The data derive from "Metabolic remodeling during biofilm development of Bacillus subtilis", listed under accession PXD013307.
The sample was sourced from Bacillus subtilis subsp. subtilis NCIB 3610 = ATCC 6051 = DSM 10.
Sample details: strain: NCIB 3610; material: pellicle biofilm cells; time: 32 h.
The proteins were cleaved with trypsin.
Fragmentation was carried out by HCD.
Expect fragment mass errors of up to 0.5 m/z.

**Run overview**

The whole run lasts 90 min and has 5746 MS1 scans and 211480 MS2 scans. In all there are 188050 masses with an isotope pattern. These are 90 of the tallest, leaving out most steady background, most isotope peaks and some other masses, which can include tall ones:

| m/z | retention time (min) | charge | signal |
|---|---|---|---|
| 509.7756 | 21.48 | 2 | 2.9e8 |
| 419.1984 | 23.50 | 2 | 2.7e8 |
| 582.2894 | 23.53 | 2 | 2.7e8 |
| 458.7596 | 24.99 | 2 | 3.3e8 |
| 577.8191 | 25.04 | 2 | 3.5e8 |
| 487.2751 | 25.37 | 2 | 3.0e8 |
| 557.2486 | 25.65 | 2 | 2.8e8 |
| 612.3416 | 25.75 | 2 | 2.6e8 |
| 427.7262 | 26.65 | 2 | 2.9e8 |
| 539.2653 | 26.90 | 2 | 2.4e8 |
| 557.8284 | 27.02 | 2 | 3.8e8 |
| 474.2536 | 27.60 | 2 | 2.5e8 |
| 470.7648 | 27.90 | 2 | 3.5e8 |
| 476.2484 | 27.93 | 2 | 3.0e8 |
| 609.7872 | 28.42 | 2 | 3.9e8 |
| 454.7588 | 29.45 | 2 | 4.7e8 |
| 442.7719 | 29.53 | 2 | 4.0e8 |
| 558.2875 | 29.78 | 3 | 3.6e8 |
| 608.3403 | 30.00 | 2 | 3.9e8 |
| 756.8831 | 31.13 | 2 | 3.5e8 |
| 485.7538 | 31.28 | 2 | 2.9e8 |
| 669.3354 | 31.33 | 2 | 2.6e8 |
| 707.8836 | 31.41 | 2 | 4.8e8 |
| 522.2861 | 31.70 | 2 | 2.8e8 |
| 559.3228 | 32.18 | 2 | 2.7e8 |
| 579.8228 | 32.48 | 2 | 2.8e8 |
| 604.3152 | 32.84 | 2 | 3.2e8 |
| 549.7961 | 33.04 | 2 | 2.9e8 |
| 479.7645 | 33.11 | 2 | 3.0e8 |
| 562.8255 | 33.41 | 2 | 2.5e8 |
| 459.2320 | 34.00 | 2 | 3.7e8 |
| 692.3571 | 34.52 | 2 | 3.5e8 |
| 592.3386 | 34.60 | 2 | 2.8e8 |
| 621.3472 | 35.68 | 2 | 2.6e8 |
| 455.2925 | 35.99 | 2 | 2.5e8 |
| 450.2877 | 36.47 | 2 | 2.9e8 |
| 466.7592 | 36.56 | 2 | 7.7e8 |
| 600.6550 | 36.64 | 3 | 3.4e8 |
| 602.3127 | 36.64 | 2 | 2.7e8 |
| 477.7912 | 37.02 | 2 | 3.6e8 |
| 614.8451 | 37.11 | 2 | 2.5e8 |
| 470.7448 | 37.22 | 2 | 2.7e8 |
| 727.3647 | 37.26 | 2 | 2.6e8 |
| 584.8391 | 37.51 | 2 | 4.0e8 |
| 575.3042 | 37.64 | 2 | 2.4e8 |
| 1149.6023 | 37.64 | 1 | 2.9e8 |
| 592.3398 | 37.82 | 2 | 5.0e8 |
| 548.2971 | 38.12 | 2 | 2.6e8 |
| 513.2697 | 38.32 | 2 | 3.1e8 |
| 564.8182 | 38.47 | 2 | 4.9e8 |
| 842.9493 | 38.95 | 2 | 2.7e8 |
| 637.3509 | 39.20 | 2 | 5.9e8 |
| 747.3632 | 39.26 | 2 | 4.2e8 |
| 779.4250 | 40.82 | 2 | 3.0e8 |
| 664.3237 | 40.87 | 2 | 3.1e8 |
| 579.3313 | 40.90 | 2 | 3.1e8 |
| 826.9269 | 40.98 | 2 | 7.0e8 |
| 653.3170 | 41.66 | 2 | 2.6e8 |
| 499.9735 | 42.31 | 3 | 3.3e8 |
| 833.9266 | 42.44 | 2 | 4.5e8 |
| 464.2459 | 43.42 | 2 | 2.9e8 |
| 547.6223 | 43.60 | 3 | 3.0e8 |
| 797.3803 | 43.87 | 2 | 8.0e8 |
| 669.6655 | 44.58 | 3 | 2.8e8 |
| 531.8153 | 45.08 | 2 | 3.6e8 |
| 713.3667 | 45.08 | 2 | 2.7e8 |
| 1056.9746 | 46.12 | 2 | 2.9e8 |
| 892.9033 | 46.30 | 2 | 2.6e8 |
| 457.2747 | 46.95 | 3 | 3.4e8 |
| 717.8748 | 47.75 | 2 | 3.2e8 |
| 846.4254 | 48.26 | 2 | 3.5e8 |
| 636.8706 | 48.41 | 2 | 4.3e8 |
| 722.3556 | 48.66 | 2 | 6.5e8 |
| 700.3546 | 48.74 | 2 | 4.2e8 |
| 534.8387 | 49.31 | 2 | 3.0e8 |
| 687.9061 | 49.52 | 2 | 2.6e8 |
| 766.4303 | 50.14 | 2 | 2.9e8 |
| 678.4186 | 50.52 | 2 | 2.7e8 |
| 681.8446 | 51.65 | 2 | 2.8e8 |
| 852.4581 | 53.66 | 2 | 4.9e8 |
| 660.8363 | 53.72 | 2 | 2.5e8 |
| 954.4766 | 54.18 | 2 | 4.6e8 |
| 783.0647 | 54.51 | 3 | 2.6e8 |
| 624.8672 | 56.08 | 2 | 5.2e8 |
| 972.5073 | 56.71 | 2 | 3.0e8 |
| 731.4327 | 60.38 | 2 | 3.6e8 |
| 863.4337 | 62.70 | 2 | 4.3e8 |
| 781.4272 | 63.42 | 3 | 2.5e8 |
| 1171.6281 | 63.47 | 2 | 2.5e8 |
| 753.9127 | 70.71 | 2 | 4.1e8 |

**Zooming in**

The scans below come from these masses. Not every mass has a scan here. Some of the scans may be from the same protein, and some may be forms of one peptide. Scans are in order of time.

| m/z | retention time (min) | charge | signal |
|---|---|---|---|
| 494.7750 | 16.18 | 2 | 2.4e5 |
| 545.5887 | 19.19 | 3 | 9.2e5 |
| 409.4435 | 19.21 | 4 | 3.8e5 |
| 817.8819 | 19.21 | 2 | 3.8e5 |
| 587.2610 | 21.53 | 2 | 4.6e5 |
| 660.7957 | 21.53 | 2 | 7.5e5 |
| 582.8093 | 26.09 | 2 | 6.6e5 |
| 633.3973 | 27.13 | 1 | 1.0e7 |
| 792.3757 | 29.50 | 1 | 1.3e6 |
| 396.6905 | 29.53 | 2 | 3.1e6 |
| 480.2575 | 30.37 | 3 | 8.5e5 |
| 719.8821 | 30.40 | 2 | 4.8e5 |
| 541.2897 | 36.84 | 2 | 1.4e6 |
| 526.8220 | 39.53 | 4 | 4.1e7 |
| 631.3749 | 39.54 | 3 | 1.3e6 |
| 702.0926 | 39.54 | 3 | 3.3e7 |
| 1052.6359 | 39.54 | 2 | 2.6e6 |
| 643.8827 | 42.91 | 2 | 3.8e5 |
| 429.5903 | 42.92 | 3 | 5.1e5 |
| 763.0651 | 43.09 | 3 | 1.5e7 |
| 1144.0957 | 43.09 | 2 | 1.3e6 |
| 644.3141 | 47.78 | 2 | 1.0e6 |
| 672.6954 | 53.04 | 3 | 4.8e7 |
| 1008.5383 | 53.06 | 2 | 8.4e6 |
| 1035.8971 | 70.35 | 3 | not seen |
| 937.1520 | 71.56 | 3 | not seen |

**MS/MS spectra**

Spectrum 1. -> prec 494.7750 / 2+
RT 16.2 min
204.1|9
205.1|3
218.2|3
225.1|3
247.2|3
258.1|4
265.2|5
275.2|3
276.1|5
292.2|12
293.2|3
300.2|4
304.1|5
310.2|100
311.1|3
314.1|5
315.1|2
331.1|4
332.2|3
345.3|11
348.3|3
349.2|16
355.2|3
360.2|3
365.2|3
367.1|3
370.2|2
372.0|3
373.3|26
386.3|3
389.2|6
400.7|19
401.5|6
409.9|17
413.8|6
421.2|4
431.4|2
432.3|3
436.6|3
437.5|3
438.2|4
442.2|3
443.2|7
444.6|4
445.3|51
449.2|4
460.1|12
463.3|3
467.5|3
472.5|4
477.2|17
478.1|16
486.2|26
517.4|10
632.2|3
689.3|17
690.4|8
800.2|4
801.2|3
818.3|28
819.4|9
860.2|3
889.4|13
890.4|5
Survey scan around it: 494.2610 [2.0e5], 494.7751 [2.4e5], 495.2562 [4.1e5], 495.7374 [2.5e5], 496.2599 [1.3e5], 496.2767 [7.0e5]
Likeliest peptide: VAEGDKITR
Reliability: very high, 99%
Source protein: DNA-directed RNA polymerase subunit beta' (rpoC, P37871)
Annotation:
- y2, 276.1
- y3, 389.2
- y4, 517.4
- y6, 689.3
- y6 2+, 345.3
- y7, 818.3
- y7 2+, 409.9
- y8, 889.4
- y8 2+, 445.3
- b3, 300.2
- y2-H2O, 258.1
- y7-H2O 2+, 400.7
- y6 13C, 690.4
- y7 13C, 819.4
- y8 13C, 890.4

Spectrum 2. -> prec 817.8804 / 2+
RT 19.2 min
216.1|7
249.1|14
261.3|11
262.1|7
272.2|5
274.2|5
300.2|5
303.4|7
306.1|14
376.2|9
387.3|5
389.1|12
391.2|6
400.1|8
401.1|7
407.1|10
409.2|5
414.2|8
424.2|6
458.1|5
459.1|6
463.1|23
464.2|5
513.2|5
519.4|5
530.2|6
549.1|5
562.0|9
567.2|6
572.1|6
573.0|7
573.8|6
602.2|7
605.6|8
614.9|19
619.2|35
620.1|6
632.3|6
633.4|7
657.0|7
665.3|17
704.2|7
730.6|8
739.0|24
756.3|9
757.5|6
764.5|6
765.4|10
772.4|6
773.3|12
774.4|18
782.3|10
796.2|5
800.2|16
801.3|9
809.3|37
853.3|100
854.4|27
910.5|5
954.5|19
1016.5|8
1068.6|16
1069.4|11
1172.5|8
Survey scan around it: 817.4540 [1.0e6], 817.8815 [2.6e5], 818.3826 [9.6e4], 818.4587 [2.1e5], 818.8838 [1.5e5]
Likeliest peptide: SAFTC(cam)NTPHGVC(cam)KR
Reliability: very high, 99%
Source protein: DNA-directed RNA polymerase subunit beta' (rpoC, P37871)
Annotation:
- y3, 463.1
- y4, 562.0
- y5, 619.2
- y6, 756.3
- y7, 853.3
- y8, 954.5
- y9, 1068.6
- y10 2+, 614.9
- y11 2+, 665.3
- y12 2+, 739.0
- y13 2+, 774.4
- b3, 306.1
- b4, 407.1
- b5, 567.2
- b7, 782.3
- b9, 1016.5
- b11, 1172.5
- y5-NH3, 602.2
- b4-H2O, 389.1
- b5-H2O, 549.1
- y13-H2O 2+ or b7-NH3, 765.4
- y3 13C, 464.2
- y5 13C, 620.1
- y7 13C, 854.4
- y9 13C, 1069.4

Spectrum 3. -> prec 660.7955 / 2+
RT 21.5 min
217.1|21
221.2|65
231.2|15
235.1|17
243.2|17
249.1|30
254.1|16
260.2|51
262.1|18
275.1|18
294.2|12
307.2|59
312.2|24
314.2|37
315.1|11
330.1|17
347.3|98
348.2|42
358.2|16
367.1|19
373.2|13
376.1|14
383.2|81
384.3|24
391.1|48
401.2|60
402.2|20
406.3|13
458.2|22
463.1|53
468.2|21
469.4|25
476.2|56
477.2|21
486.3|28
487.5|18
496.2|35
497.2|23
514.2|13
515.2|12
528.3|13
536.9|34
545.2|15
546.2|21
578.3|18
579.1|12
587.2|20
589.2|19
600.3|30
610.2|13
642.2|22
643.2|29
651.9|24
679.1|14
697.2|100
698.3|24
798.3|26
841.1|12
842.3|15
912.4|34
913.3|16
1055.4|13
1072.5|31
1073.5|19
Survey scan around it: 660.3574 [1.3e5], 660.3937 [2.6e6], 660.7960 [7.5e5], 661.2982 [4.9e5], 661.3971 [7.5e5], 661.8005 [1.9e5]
Likeliest peptide: FTC(cam)NTPHGVC(cam)K
Reliability: very high, 99%
Source protein: DNA-directed RNA polymerase subunit beta' (rpoC, P37871)
Annotation:
- y2, 307.2
- y3, 406.3
- y4, 463.1
- y5, 600.3
- y6, 697.2
- y7, 798.3
- y8, 912.4
- y9, 1072.5
- y9 2+, 536.9
- y10 2+, 587.2
- b2, 249.1
- y9-NH3, 1055.4
- b3-H2O, 391.1
- a2, 221.2
- prec-H2O 2+, 651.9
- y6 13C, 698.3
- y8 13C, 913.3
- y9 13C, 1073.5

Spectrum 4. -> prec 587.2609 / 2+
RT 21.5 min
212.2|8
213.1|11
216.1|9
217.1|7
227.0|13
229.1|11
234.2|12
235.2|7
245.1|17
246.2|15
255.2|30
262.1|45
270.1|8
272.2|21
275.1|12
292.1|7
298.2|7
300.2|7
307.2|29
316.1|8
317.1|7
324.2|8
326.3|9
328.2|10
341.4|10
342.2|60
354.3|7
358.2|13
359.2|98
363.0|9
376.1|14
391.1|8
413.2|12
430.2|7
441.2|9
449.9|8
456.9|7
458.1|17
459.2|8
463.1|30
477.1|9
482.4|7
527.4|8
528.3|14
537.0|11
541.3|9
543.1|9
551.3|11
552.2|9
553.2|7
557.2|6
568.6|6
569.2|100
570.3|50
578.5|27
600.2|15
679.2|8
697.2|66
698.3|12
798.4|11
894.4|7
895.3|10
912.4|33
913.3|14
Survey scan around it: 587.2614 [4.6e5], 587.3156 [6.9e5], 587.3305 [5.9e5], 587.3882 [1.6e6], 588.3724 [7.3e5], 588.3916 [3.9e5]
Against scan 3, the neutral mass is about 147.07 Da lighter. The two peak together, so the shorter may have broken off the longer in the ion source. Recurring here: scan 3's y2, y4, y5, y6, y7 and y8.
Likeliest peptide: TC(cam)NTPHGVC(cam)K
Reliability: very high, 99%
Source protein: DNA-directed RNA polymerase subunit beta' (rpoC, P37871)
Annotation:
- y2, 307.2
- y4, 463.1
- y5, 600.2
- y6, 697.2
- y7, 798.4
- y8, 912.4
- y8 2+, 456.9
- b2, 262.1
- b3, 376.1
- b4, 477.1
- y8-H2O, 894.4
- b3-H2O, 358.2
- b5-NH3, 557.2
- y6 13C, 698.3
- y8 13C, 913.3

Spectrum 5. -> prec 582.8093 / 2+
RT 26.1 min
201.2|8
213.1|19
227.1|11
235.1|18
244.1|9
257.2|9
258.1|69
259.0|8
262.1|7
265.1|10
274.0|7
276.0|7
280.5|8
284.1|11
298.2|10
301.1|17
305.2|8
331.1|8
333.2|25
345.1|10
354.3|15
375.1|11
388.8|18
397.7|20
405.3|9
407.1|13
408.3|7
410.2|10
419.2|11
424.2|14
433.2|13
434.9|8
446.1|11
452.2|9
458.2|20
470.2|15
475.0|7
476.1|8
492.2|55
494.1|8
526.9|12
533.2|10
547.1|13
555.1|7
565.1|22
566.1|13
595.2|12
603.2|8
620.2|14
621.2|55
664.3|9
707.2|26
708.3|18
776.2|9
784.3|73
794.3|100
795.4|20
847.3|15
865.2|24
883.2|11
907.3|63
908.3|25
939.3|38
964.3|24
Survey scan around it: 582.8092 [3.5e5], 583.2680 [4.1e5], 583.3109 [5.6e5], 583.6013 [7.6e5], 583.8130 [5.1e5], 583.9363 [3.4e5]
Likeliest peptide: TGVISSSSIGEK
Reliability: very high, 99%
Source protein: Regulatory protein RapF (rapF, P71002)
Annotation:
- y2, 276.0
- y3, 333.2
- y4, 446.1
- y5, 533.2
- y6, 620.2
- y7, 707.2
- y7 2+, 354.3
- y8, 794.3
- y8 2+, 397.7
- y9, 907.3
- b3, 258.1
- b5, 458.2
- y6-NH3, 603.2
- y8 13C, 795.4
- y9 13C, 908.3

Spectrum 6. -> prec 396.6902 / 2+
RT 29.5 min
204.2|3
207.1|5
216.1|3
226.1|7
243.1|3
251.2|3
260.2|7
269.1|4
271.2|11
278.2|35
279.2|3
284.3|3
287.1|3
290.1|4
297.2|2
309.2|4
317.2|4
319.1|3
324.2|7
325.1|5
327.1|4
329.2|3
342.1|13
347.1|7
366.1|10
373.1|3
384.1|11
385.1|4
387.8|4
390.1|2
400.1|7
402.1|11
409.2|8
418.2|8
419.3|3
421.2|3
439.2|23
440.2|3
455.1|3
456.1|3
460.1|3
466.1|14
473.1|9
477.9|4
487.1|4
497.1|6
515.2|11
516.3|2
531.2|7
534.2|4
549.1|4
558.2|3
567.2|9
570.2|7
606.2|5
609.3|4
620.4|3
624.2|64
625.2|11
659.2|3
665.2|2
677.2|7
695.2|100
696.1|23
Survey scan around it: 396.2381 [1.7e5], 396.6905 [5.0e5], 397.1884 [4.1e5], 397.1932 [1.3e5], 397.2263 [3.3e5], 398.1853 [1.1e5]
Likeliest peptide: PAGTGMMK
Reliability: very high, 99%
Source protein: DNA-directed RNA polymerase subunit beta' (rpoC, P37871)
Annotation:
- y2, 278.2
- y3, 409.2
- y4, 466.1
- y5, 567.2
- y6, 624.2
- y7, 695.2
- b3, 226.1
- b4, 327.1
- b5, 384.1
- b6, 515.2
- y5-H2O, 549.1
- y6-H2O, 606.2
- b5-H2O, 366.1
- b6-H2O, 497.1
- b6 13C, 516.3
- y6 13C, 625.2
- y7 13C, 696.1

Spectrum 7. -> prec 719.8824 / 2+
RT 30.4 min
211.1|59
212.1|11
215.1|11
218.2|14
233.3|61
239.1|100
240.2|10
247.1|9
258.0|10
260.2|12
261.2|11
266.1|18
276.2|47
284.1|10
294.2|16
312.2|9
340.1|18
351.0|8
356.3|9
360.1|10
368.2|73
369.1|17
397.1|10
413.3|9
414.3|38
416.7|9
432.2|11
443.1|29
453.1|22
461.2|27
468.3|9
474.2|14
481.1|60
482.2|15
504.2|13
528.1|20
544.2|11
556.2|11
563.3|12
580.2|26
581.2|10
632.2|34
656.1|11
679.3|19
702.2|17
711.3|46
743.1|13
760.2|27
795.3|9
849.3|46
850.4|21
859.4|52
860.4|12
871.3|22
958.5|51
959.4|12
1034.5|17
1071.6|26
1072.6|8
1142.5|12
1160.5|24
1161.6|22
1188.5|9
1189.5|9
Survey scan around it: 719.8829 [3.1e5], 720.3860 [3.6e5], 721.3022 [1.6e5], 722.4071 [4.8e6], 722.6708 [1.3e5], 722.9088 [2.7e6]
Likeliest peptide: QQE(-h2o)IVVQGAVETR
Reliability: high, 90%
Source protein: DNA-directed RNA polymerase subunit beta' (rpoC, P37871)
Annotation:
- y2, 276.2
- y4, 504.2
- y6, 632.2
- y8, 859.4
- y9, 958.5
- y10, 1071.6
- b3, 368.2
- b4, 481.1
- b5, 580.2
- b6, 679.3
- b10, 1034.5
- b2-H2O, 239.1
- b3-NH3, 351.0
- b5-NH3, 563.3
- a3, 340.1
- a4, 453.1
- b3 13C, 369.1
- b4 13C, 482.2
- b5 13C, 581.2
- y8 13C, 860.4
- y9 13C, 959.4
- y10 13C, 1072.6

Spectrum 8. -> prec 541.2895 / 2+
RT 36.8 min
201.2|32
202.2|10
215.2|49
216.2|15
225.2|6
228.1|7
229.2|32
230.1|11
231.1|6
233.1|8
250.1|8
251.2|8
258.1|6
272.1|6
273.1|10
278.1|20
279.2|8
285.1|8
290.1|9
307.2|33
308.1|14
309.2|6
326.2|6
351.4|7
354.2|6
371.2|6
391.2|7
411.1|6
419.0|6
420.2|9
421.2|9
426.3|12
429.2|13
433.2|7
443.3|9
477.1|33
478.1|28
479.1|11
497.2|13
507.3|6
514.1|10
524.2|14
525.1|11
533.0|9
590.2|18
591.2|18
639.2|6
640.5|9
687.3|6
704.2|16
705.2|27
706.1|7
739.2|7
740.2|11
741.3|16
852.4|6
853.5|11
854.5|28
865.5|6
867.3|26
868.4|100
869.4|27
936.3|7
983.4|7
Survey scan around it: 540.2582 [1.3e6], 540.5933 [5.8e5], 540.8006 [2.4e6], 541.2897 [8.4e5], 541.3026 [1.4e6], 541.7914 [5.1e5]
Likeliest peptide: TLYNIGLC(cam)K
Reliability: very high, 99%
Source protein: Regulatory protein RapF (rapF, P71002)
Annotation:
- y2, 307.2
- y3, 420.2
- y4, 477.1
- y5, 590.2
- y6, 704.2
- y7, 867.3
- b2, 215.2
- y2-NH3, 290.1
- y6-NH3, 687.3

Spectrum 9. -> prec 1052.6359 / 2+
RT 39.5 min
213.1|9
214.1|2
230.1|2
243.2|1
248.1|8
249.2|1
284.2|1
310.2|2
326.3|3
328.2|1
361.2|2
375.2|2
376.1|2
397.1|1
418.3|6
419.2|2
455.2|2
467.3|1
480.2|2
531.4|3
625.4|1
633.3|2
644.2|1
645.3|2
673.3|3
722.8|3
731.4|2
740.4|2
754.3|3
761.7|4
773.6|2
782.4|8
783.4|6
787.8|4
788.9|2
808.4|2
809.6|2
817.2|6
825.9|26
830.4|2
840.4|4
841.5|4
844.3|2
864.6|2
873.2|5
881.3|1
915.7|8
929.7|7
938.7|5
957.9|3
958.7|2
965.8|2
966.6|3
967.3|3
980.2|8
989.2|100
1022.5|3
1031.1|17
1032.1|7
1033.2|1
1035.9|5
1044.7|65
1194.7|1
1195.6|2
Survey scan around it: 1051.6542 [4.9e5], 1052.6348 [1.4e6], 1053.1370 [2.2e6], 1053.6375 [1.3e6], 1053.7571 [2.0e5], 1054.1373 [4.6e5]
Likeliest peptide: VLLEGNRPATGRPVLLGITK
Reliability: very high, 99%
Source protein: DNA-directed RNA polymerase subunit beta' (rpoC, P37871)
Annotation:
- y2, 248.1
- y3, 361.2
- y4, 418.3
- y5, 531.4
- y8, 840.4
- y16 2+, 825.9
- b2, 213.1
- b3, 326.3
- b4, 455.2
- b7, 782.4
- y2-H2O, 230.1
- a7, 754.3
- y4 13C, 419.2

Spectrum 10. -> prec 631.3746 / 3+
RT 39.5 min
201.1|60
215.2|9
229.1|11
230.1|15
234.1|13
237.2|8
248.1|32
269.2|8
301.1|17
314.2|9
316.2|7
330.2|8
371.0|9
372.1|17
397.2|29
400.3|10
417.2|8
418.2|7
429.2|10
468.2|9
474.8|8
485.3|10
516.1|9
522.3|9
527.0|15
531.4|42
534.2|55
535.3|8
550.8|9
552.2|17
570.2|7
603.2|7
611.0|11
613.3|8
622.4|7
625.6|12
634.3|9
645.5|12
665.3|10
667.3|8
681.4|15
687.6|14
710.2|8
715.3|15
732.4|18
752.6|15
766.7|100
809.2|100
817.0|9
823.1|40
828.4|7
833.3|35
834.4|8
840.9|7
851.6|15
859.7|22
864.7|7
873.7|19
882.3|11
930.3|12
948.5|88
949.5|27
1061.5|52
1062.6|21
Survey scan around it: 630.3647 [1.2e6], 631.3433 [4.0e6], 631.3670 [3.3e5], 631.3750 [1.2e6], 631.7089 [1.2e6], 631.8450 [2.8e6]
Against scan 9, this peptide measures about 212.16 Da lighter. The two peak together, so the shorter may have broken off the longer in the ion source. The peaks in common include scan 9's y2 and y5. Shifted by that mass: that scan's b7 to 570.2 (b5 here).
Likeliest peptide: LEGNRPATGRPVLLGITK
Reliability: very high, 98%
Source protein: DNA-directed RNA polymerase subunit beta' (rpoC, P37871)
Annotation:
- y2, 248.1
- y5, 531.4
- y12 2+, 613.3
- y16 3+, 550.8
- b5, 570.2
- b6, 667.3
- b10 2+, 527.0
- b12 3+, 417.2
- b13 2+, 681.4
- b15 2+, 766.7
- b16 2+, 823.1
- b17 2+, 873.7
- y2-H2O, 230.1
- y4-H2O, 400.3
- b4-NH3, 397.2
- b5-H2O, 552.2
- b17-H2O 2+, 864.7
- a2, 215.2

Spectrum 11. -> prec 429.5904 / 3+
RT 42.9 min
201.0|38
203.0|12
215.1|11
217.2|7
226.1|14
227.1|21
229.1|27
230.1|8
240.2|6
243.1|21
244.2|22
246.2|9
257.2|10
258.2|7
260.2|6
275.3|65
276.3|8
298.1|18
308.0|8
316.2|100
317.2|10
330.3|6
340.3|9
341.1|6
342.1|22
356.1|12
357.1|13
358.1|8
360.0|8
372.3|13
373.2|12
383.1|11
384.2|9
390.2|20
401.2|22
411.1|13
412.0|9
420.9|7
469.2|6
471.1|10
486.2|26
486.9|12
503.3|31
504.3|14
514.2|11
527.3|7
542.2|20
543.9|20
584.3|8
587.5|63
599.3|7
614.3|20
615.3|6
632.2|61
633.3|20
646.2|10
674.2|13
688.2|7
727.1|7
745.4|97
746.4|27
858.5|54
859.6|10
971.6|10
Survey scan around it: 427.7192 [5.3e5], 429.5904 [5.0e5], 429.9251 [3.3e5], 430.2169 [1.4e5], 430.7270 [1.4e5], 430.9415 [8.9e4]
Likeliest peptide: LSDLLLEIDKK
Reliability: very high, 99%
Source protein: Regulatory protein RapF (rapF, P71002)
Annotation:
- y2, 275.3
- y3, 390.2
- y4, 503.3
- y5, 632.2
- y6, 745.4
- y7, 858.5
- y8, 971.6
- y9 2+, 543.9
- y10 2+, 587.5
- b2, 201.0
- b5, 542.2
- y2-H2O, 257.2
- y5-H2O, 614.3
- b3-H2O, 298.1
- a4, 401.2
- b3 or y5 2+, 316.2
- y4-NH3 or y8 2+, 486.2
- y4 13C, 504.3
- y5 13C, 633.3
- y6 13C, 746.4
- y7 13C, 859.6

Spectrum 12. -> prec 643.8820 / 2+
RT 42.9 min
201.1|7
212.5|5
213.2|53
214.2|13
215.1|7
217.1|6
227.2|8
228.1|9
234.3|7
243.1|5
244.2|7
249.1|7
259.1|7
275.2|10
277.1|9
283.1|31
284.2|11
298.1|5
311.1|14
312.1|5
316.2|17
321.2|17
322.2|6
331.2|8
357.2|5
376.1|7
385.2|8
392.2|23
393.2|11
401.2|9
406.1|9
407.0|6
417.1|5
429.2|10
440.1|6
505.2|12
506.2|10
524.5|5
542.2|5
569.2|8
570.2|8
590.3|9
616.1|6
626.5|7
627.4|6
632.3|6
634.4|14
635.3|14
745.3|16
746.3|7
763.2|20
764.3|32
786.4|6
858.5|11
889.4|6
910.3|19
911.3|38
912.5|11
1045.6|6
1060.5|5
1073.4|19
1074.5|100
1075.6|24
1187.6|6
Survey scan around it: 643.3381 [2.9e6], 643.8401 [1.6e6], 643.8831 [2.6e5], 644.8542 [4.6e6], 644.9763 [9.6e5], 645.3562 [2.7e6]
The same neutral mass as scan 11, at another charge and at about the same time. Recurring here: that scan's b2, b5, y2, y5, y6 and y7.
Likeliest peptide: LSDLLLEIDKK
Reliability: high, 90%
Source protein: Regulatory protein RapF (rapF, P71002)
Annotation:
- y2, 275.2
- y5, 632.3
- y6, 745.3
- y7, 858.5
- b2, 201.1
- b3, 316.2
- b4, 429.2
- b5, 542.2
- b3-H2O, 298.1
- a4, 401.2
- y6 13C, 746.3

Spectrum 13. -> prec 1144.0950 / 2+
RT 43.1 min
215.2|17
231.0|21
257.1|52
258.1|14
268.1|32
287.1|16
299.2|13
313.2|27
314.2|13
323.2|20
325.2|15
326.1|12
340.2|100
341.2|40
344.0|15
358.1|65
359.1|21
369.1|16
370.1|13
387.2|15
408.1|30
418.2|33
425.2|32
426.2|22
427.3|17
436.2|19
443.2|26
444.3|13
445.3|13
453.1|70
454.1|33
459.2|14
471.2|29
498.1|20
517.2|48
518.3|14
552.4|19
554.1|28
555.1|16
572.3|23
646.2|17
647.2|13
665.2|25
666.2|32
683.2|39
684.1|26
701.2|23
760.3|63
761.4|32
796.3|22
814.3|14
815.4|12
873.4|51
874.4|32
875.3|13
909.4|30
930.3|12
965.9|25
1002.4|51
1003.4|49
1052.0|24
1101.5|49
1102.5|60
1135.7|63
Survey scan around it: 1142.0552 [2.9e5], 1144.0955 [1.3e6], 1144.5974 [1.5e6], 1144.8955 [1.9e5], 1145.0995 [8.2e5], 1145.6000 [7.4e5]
Likeliest peptide: GQATITEIDGTVVEINEVRDK
Reliability: very high, 99%
Source protein: DNA-directed RNA polymerase subunit beta' (rpoC, P37871)
Annotation:
- y3, 418.2
- y4, 517.2
- y5, 646.2
- y6, 760.3
- y7, 873.4
- y8, 1002.4
- y9, 1101.5
- y16 2+, 909.4
- b3, 257.1
- b4, 358.1
- b5, 471.2
- b6, 572.3
- b7, 701.2
- b8, 814.3
- b5-H2O, 453.1
- b6-H2O, 554.1
- b7-H2O, 683.2
- b8-H2O, 796.3
- a5, 443.2
- b4 13C, 359.1
- y4 13C, 518.3
- y6 13C, 761.4
- y7 13C, 874.4

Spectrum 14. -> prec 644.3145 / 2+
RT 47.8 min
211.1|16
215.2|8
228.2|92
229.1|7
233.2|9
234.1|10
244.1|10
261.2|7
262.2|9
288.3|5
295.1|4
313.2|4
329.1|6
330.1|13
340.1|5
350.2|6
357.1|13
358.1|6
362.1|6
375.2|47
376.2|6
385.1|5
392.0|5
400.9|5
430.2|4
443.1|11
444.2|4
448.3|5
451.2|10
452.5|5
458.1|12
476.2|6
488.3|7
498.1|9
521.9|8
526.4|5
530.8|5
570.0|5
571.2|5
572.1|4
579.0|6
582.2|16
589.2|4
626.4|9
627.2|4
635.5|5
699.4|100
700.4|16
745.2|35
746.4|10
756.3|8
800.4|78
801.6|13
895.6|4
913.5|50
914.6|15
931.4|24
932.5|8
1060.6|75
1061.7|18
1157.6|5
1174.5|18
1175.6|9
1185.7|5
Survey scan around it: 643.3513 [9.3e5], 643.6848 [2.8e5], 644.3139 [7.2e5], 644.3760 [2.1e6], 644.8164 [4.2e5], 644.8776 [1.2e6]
Likeliest peptide: INEWYMYIR
Reliability: very high, 99%
Source protein: Regulatory protein RapF (rapF, P71002)
Annotation:
- y2, 288.3
- y3, 451.2
- y4, 582.2
- y5, 745.2
- y6, 931.4
- y7, 1060.6
- y7 2+, 530.8
- y8, 1174.5
- b2, 228.2
- b3, 357.1
- y7-H2O 2+, 521.9
- y8-NH3, 1157.6
- b2-NH3, 211.1
- b3-NH3, 340.1
- a3, 329.1
- prec-H2O 2+, 635.5
- y5 13C, 746.4
- y6 13C, 932.5
- y7 13C, 1061.7
- y8 13C, 1175.6

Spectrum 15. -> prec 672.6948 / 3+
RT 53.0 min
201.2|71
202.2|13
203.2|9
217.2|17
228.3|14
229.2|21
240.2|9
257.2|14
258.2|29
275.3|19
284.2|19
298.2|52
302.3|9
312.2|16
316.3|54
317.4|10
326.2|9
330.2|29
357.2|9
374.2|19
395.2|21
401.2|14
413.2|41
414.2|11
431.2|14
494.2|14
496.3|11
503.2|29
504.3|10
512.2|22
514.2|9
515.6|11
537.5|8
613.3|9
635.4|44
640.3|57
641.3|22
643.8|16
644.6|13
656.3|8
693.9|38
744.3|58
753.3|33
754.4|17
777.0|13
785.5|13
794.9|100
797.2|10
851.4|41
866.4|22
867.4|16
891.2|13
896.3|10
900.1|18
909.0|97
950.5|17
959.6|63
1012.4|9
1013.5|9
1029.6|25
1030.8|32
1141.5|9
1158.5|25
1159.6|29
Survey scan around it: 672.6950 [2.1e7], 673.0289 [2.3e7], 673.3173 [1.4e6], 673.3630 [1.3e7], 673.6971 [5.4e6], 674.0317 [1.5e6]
Likeliest peptide: VTDLTTVQEYLLHEVQK
Reliability: very high, 99%
Source protein: DNA-directed RNA polymerase subunit beta' (rpoC, P37871)
Annotation:
- y3, 374.2
- y4, 503.2
- y5, 640.3
- y6, 753.3
- y7, 866.4
- y8, 1029.6
- y9, 1158.5
- y10 2+, 643.8
- y12 2+, 744.3
- y13 2+, 794.9
- y14 2+, 851.4
- b9 2+, 494.2
- y3-NH3, 357.2
- y9-NH3, 1141.5
- y13-H2O 2+, 785.5
- b5-H2O, 512.2
- b6-H2O, 613.3
- a4, 401.2
- b6 2+ or b3, 316.3
- y4 13C, 504.3
- y5 13C, 641.3
- y6 13C, 754.4

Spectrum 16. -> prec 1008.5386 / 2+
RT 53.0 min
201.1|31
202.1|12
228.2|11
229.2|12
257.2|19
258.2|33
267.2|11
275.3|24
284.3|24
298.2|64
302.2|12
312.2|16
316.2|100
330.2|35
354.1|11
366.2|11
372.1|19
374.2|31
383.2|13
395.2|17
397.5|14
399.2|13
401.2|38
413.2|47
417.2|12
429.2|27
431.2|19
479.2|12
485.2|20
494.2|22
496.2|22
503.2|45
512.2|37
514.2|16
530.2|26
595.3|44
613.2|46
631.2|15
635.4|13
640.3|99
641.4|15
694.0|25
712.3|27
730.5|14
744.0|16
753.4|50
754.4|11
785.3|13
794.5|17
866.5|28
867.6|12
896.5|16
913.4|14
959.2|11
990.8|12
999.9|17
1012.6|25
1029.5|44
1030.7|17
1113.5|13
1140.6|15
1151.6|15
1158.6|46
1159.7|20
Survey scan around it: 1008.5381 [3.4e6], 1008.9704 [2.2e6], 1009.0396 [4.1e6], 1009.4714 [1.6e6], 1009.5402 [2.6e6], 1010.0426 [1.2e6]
Same neutral mass as scan 15, in a different charge state and at about the same time. The peaks in common include that scan's y4, y5, y6, y7, y8, y9, y12 2+ and y13 2+.
Likeliest peptide: VTDLTTVQEYLLHEVQK
Reliability: very high, 99%
Source protein: DNA-directed RNA polymerase subunit beta' (rpoC, P37871)
Annotation:
- y2, 275.3
- y3, 374.2
- y4, 503.2
- y5, 640.3
- y6, 753.4
- y7, 866.5
- y8, 1029.5
- y9, 1158.6
- y12 2+, 744.0
- y13 2+, 794.5
- y16 2+, 959.2
- b2, 201.1
- b3, 316.2
- b4, 429.2
- b5, 530.2
- b6, 631.2
- b7, 730.5
- y8-NH3, 1012.6
- y9-H2O, 1140.6
- b5-H2O, 512.2
- b6-H2O, 613.2
- b7-H2O, 712.3
- a4, 401.2
- y5 13C, 641.4
- y6 13C, 754.4
- y7 13C, 867.6
- y8 13C, 1030.7
- y9 13C, 1159.7

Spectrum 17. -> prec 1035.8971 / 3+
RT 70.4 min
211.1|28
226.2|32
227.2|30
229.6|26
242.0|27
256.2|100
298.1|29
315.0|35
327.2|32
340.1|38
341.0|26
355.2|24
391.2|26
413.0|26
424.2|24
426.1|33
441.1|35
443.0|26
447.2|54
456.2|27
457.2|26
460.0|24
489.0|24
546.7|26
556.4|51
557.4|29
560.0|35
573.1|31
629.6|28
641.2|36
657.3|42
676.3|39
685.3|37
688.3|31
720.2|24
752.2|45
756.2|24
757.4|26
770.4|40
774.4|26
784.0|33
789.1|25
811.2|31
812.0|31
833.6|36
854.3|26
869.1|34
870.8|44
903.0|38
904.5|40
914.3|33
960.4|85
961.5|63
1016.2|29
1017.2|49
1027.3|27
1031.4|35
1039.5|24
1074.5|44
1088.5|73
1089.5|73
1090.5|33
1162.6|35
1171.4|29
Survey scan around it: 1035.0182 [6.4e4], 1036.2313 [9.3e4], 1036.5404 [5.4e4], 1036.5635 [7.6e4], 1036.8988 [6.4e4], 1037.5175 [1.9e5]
Likeliest peptide: AIAVFEESNILPSLPQAYFLITQIHYK
Reliability: high, 90%
Source protein: Regulatory protein RapF (rapF, P71002)
Annotation:
- y3, 447.2
- y5, 688.3
- y9, 1162.6
- y16 2+, 960.4
- y22 3+, 869.1
- b3, 256.2
- b4, 355.2
- b8 2+, 424.2
- b10, 1074.5

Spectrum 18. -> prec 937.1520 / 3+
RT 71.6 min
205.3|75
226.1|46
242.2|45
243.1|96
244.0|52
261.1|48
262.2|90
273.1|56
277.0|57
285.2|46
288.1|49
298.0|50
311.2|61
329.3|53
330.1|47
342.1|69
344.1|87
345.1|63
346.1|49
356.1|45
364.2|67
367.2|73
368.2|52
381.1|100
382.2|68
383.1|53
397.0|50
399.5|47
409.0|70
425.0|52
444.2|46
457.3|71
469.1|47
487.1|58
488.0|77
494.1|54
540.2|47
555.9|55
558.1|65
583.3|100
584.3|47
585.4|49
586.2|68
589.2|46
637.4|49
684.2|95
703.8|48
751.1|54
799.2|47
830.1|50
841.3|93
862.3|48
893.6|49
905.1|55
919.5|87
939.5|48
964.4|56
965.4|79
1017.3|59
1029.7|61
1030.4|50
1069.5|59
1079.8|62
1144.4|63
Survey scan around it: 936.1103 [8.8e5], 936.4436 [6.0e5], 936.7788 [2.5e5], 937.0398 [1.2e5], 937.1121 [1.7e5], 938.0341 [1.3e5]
Likeliest peptide: not identified

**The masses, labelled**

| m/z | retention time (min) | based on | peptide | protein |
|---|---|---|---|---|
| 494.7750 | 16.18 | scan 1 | VAEGDKITR | rpoC |
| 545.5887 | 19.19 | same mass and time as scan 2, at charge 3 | SAFTC(cam)NTPHGVC(cam)KR | rpoC |
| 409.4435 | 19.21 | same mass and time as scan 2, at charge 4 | SAFTC(cam)NTPHGVC(cam)KR | rpoC |
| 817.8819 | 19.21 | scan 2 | SAFTC(cam)NTPHGVC(cam)KR | rpoC |
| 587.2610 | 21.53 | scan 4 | TC(cam)NTPHGVC(cam)K | rpoC |
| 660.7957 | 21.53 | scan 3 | FTC(cam)NTPHGVC(cam)K | rpoC |
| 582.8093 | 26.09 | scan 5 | TGVISSSSIGEK | rapF |
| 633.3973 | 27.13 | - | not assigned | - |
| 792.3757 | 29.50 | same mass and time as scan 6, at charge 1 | PAGTGMMK | rpoC |
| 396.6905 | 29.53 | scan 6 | PAGTGMMK | rpoC |
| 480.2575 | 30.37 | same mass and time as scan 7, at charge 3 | QQE(-h2o)IVVQGAVETR | rpoC |
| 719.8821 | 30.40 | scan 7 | QQE(-h2o)IVVQGAVETR | rpoC |
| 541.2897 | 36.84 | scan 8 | TLYNIGLC(cam)K | rapF |
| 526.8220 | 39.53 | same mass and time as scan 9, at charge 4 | VLLEGNRPATGRPVLLGITK | rpoC |
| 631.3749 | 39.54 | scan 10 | LEGNRPATGRPVLLGITK | rpoC |
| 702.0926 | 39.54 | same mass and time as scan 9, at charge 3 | VLLEGNRPATGRPVLLGITK | rpoC |
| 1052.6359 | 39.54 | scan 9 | VLLEGNRPATGRPVLLGITK | rpoC |
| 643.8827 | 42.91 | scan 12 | LSDLLLEIDKK | rapF |
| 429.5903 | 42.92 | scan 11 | LSDLLLEIDKK | rapF |
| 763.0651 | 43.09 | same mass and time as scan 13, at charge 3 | GQATITEIDGTVVEINEVRDK | rpoC |
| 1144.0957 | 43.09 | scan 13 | GQATITEIDGTVVEINEVRDK | rpoC |
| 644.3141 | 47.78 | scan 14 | INEWYMYIR | rapF |
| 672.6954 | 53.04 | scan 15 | VTDLTTVQEYLLHEVQK | rpoC |
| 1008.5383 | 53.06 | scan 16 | VTDLTTVQEYLLHEVQK | rpoC |
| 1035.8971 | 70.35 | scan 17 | AIAVFEESNILPSLPQAYFLITQIHYK | rapF |
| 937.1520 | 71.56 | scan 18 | not assigned | - |

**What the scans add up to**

- Scans 1, 2, 3, 4, 6, 7, 9, 10, 13, 15 and 16: 10 peptides of DNA-directed RNA polymerase subunit beta' (rpoC, P37871). These scans cover residues 888-901, 967-1000, 1012-1020, 1037-1053, 1106-1125 and 1172-1179 of its 1199 residues.
- Scans 5, 8, 11, 12, 14 and 17: 5 peptides of Regulatory protein RapF (rapF, P71002). These scans cover residues 2-22, 81-91, 224-232 and 248-274 of its 381 residues.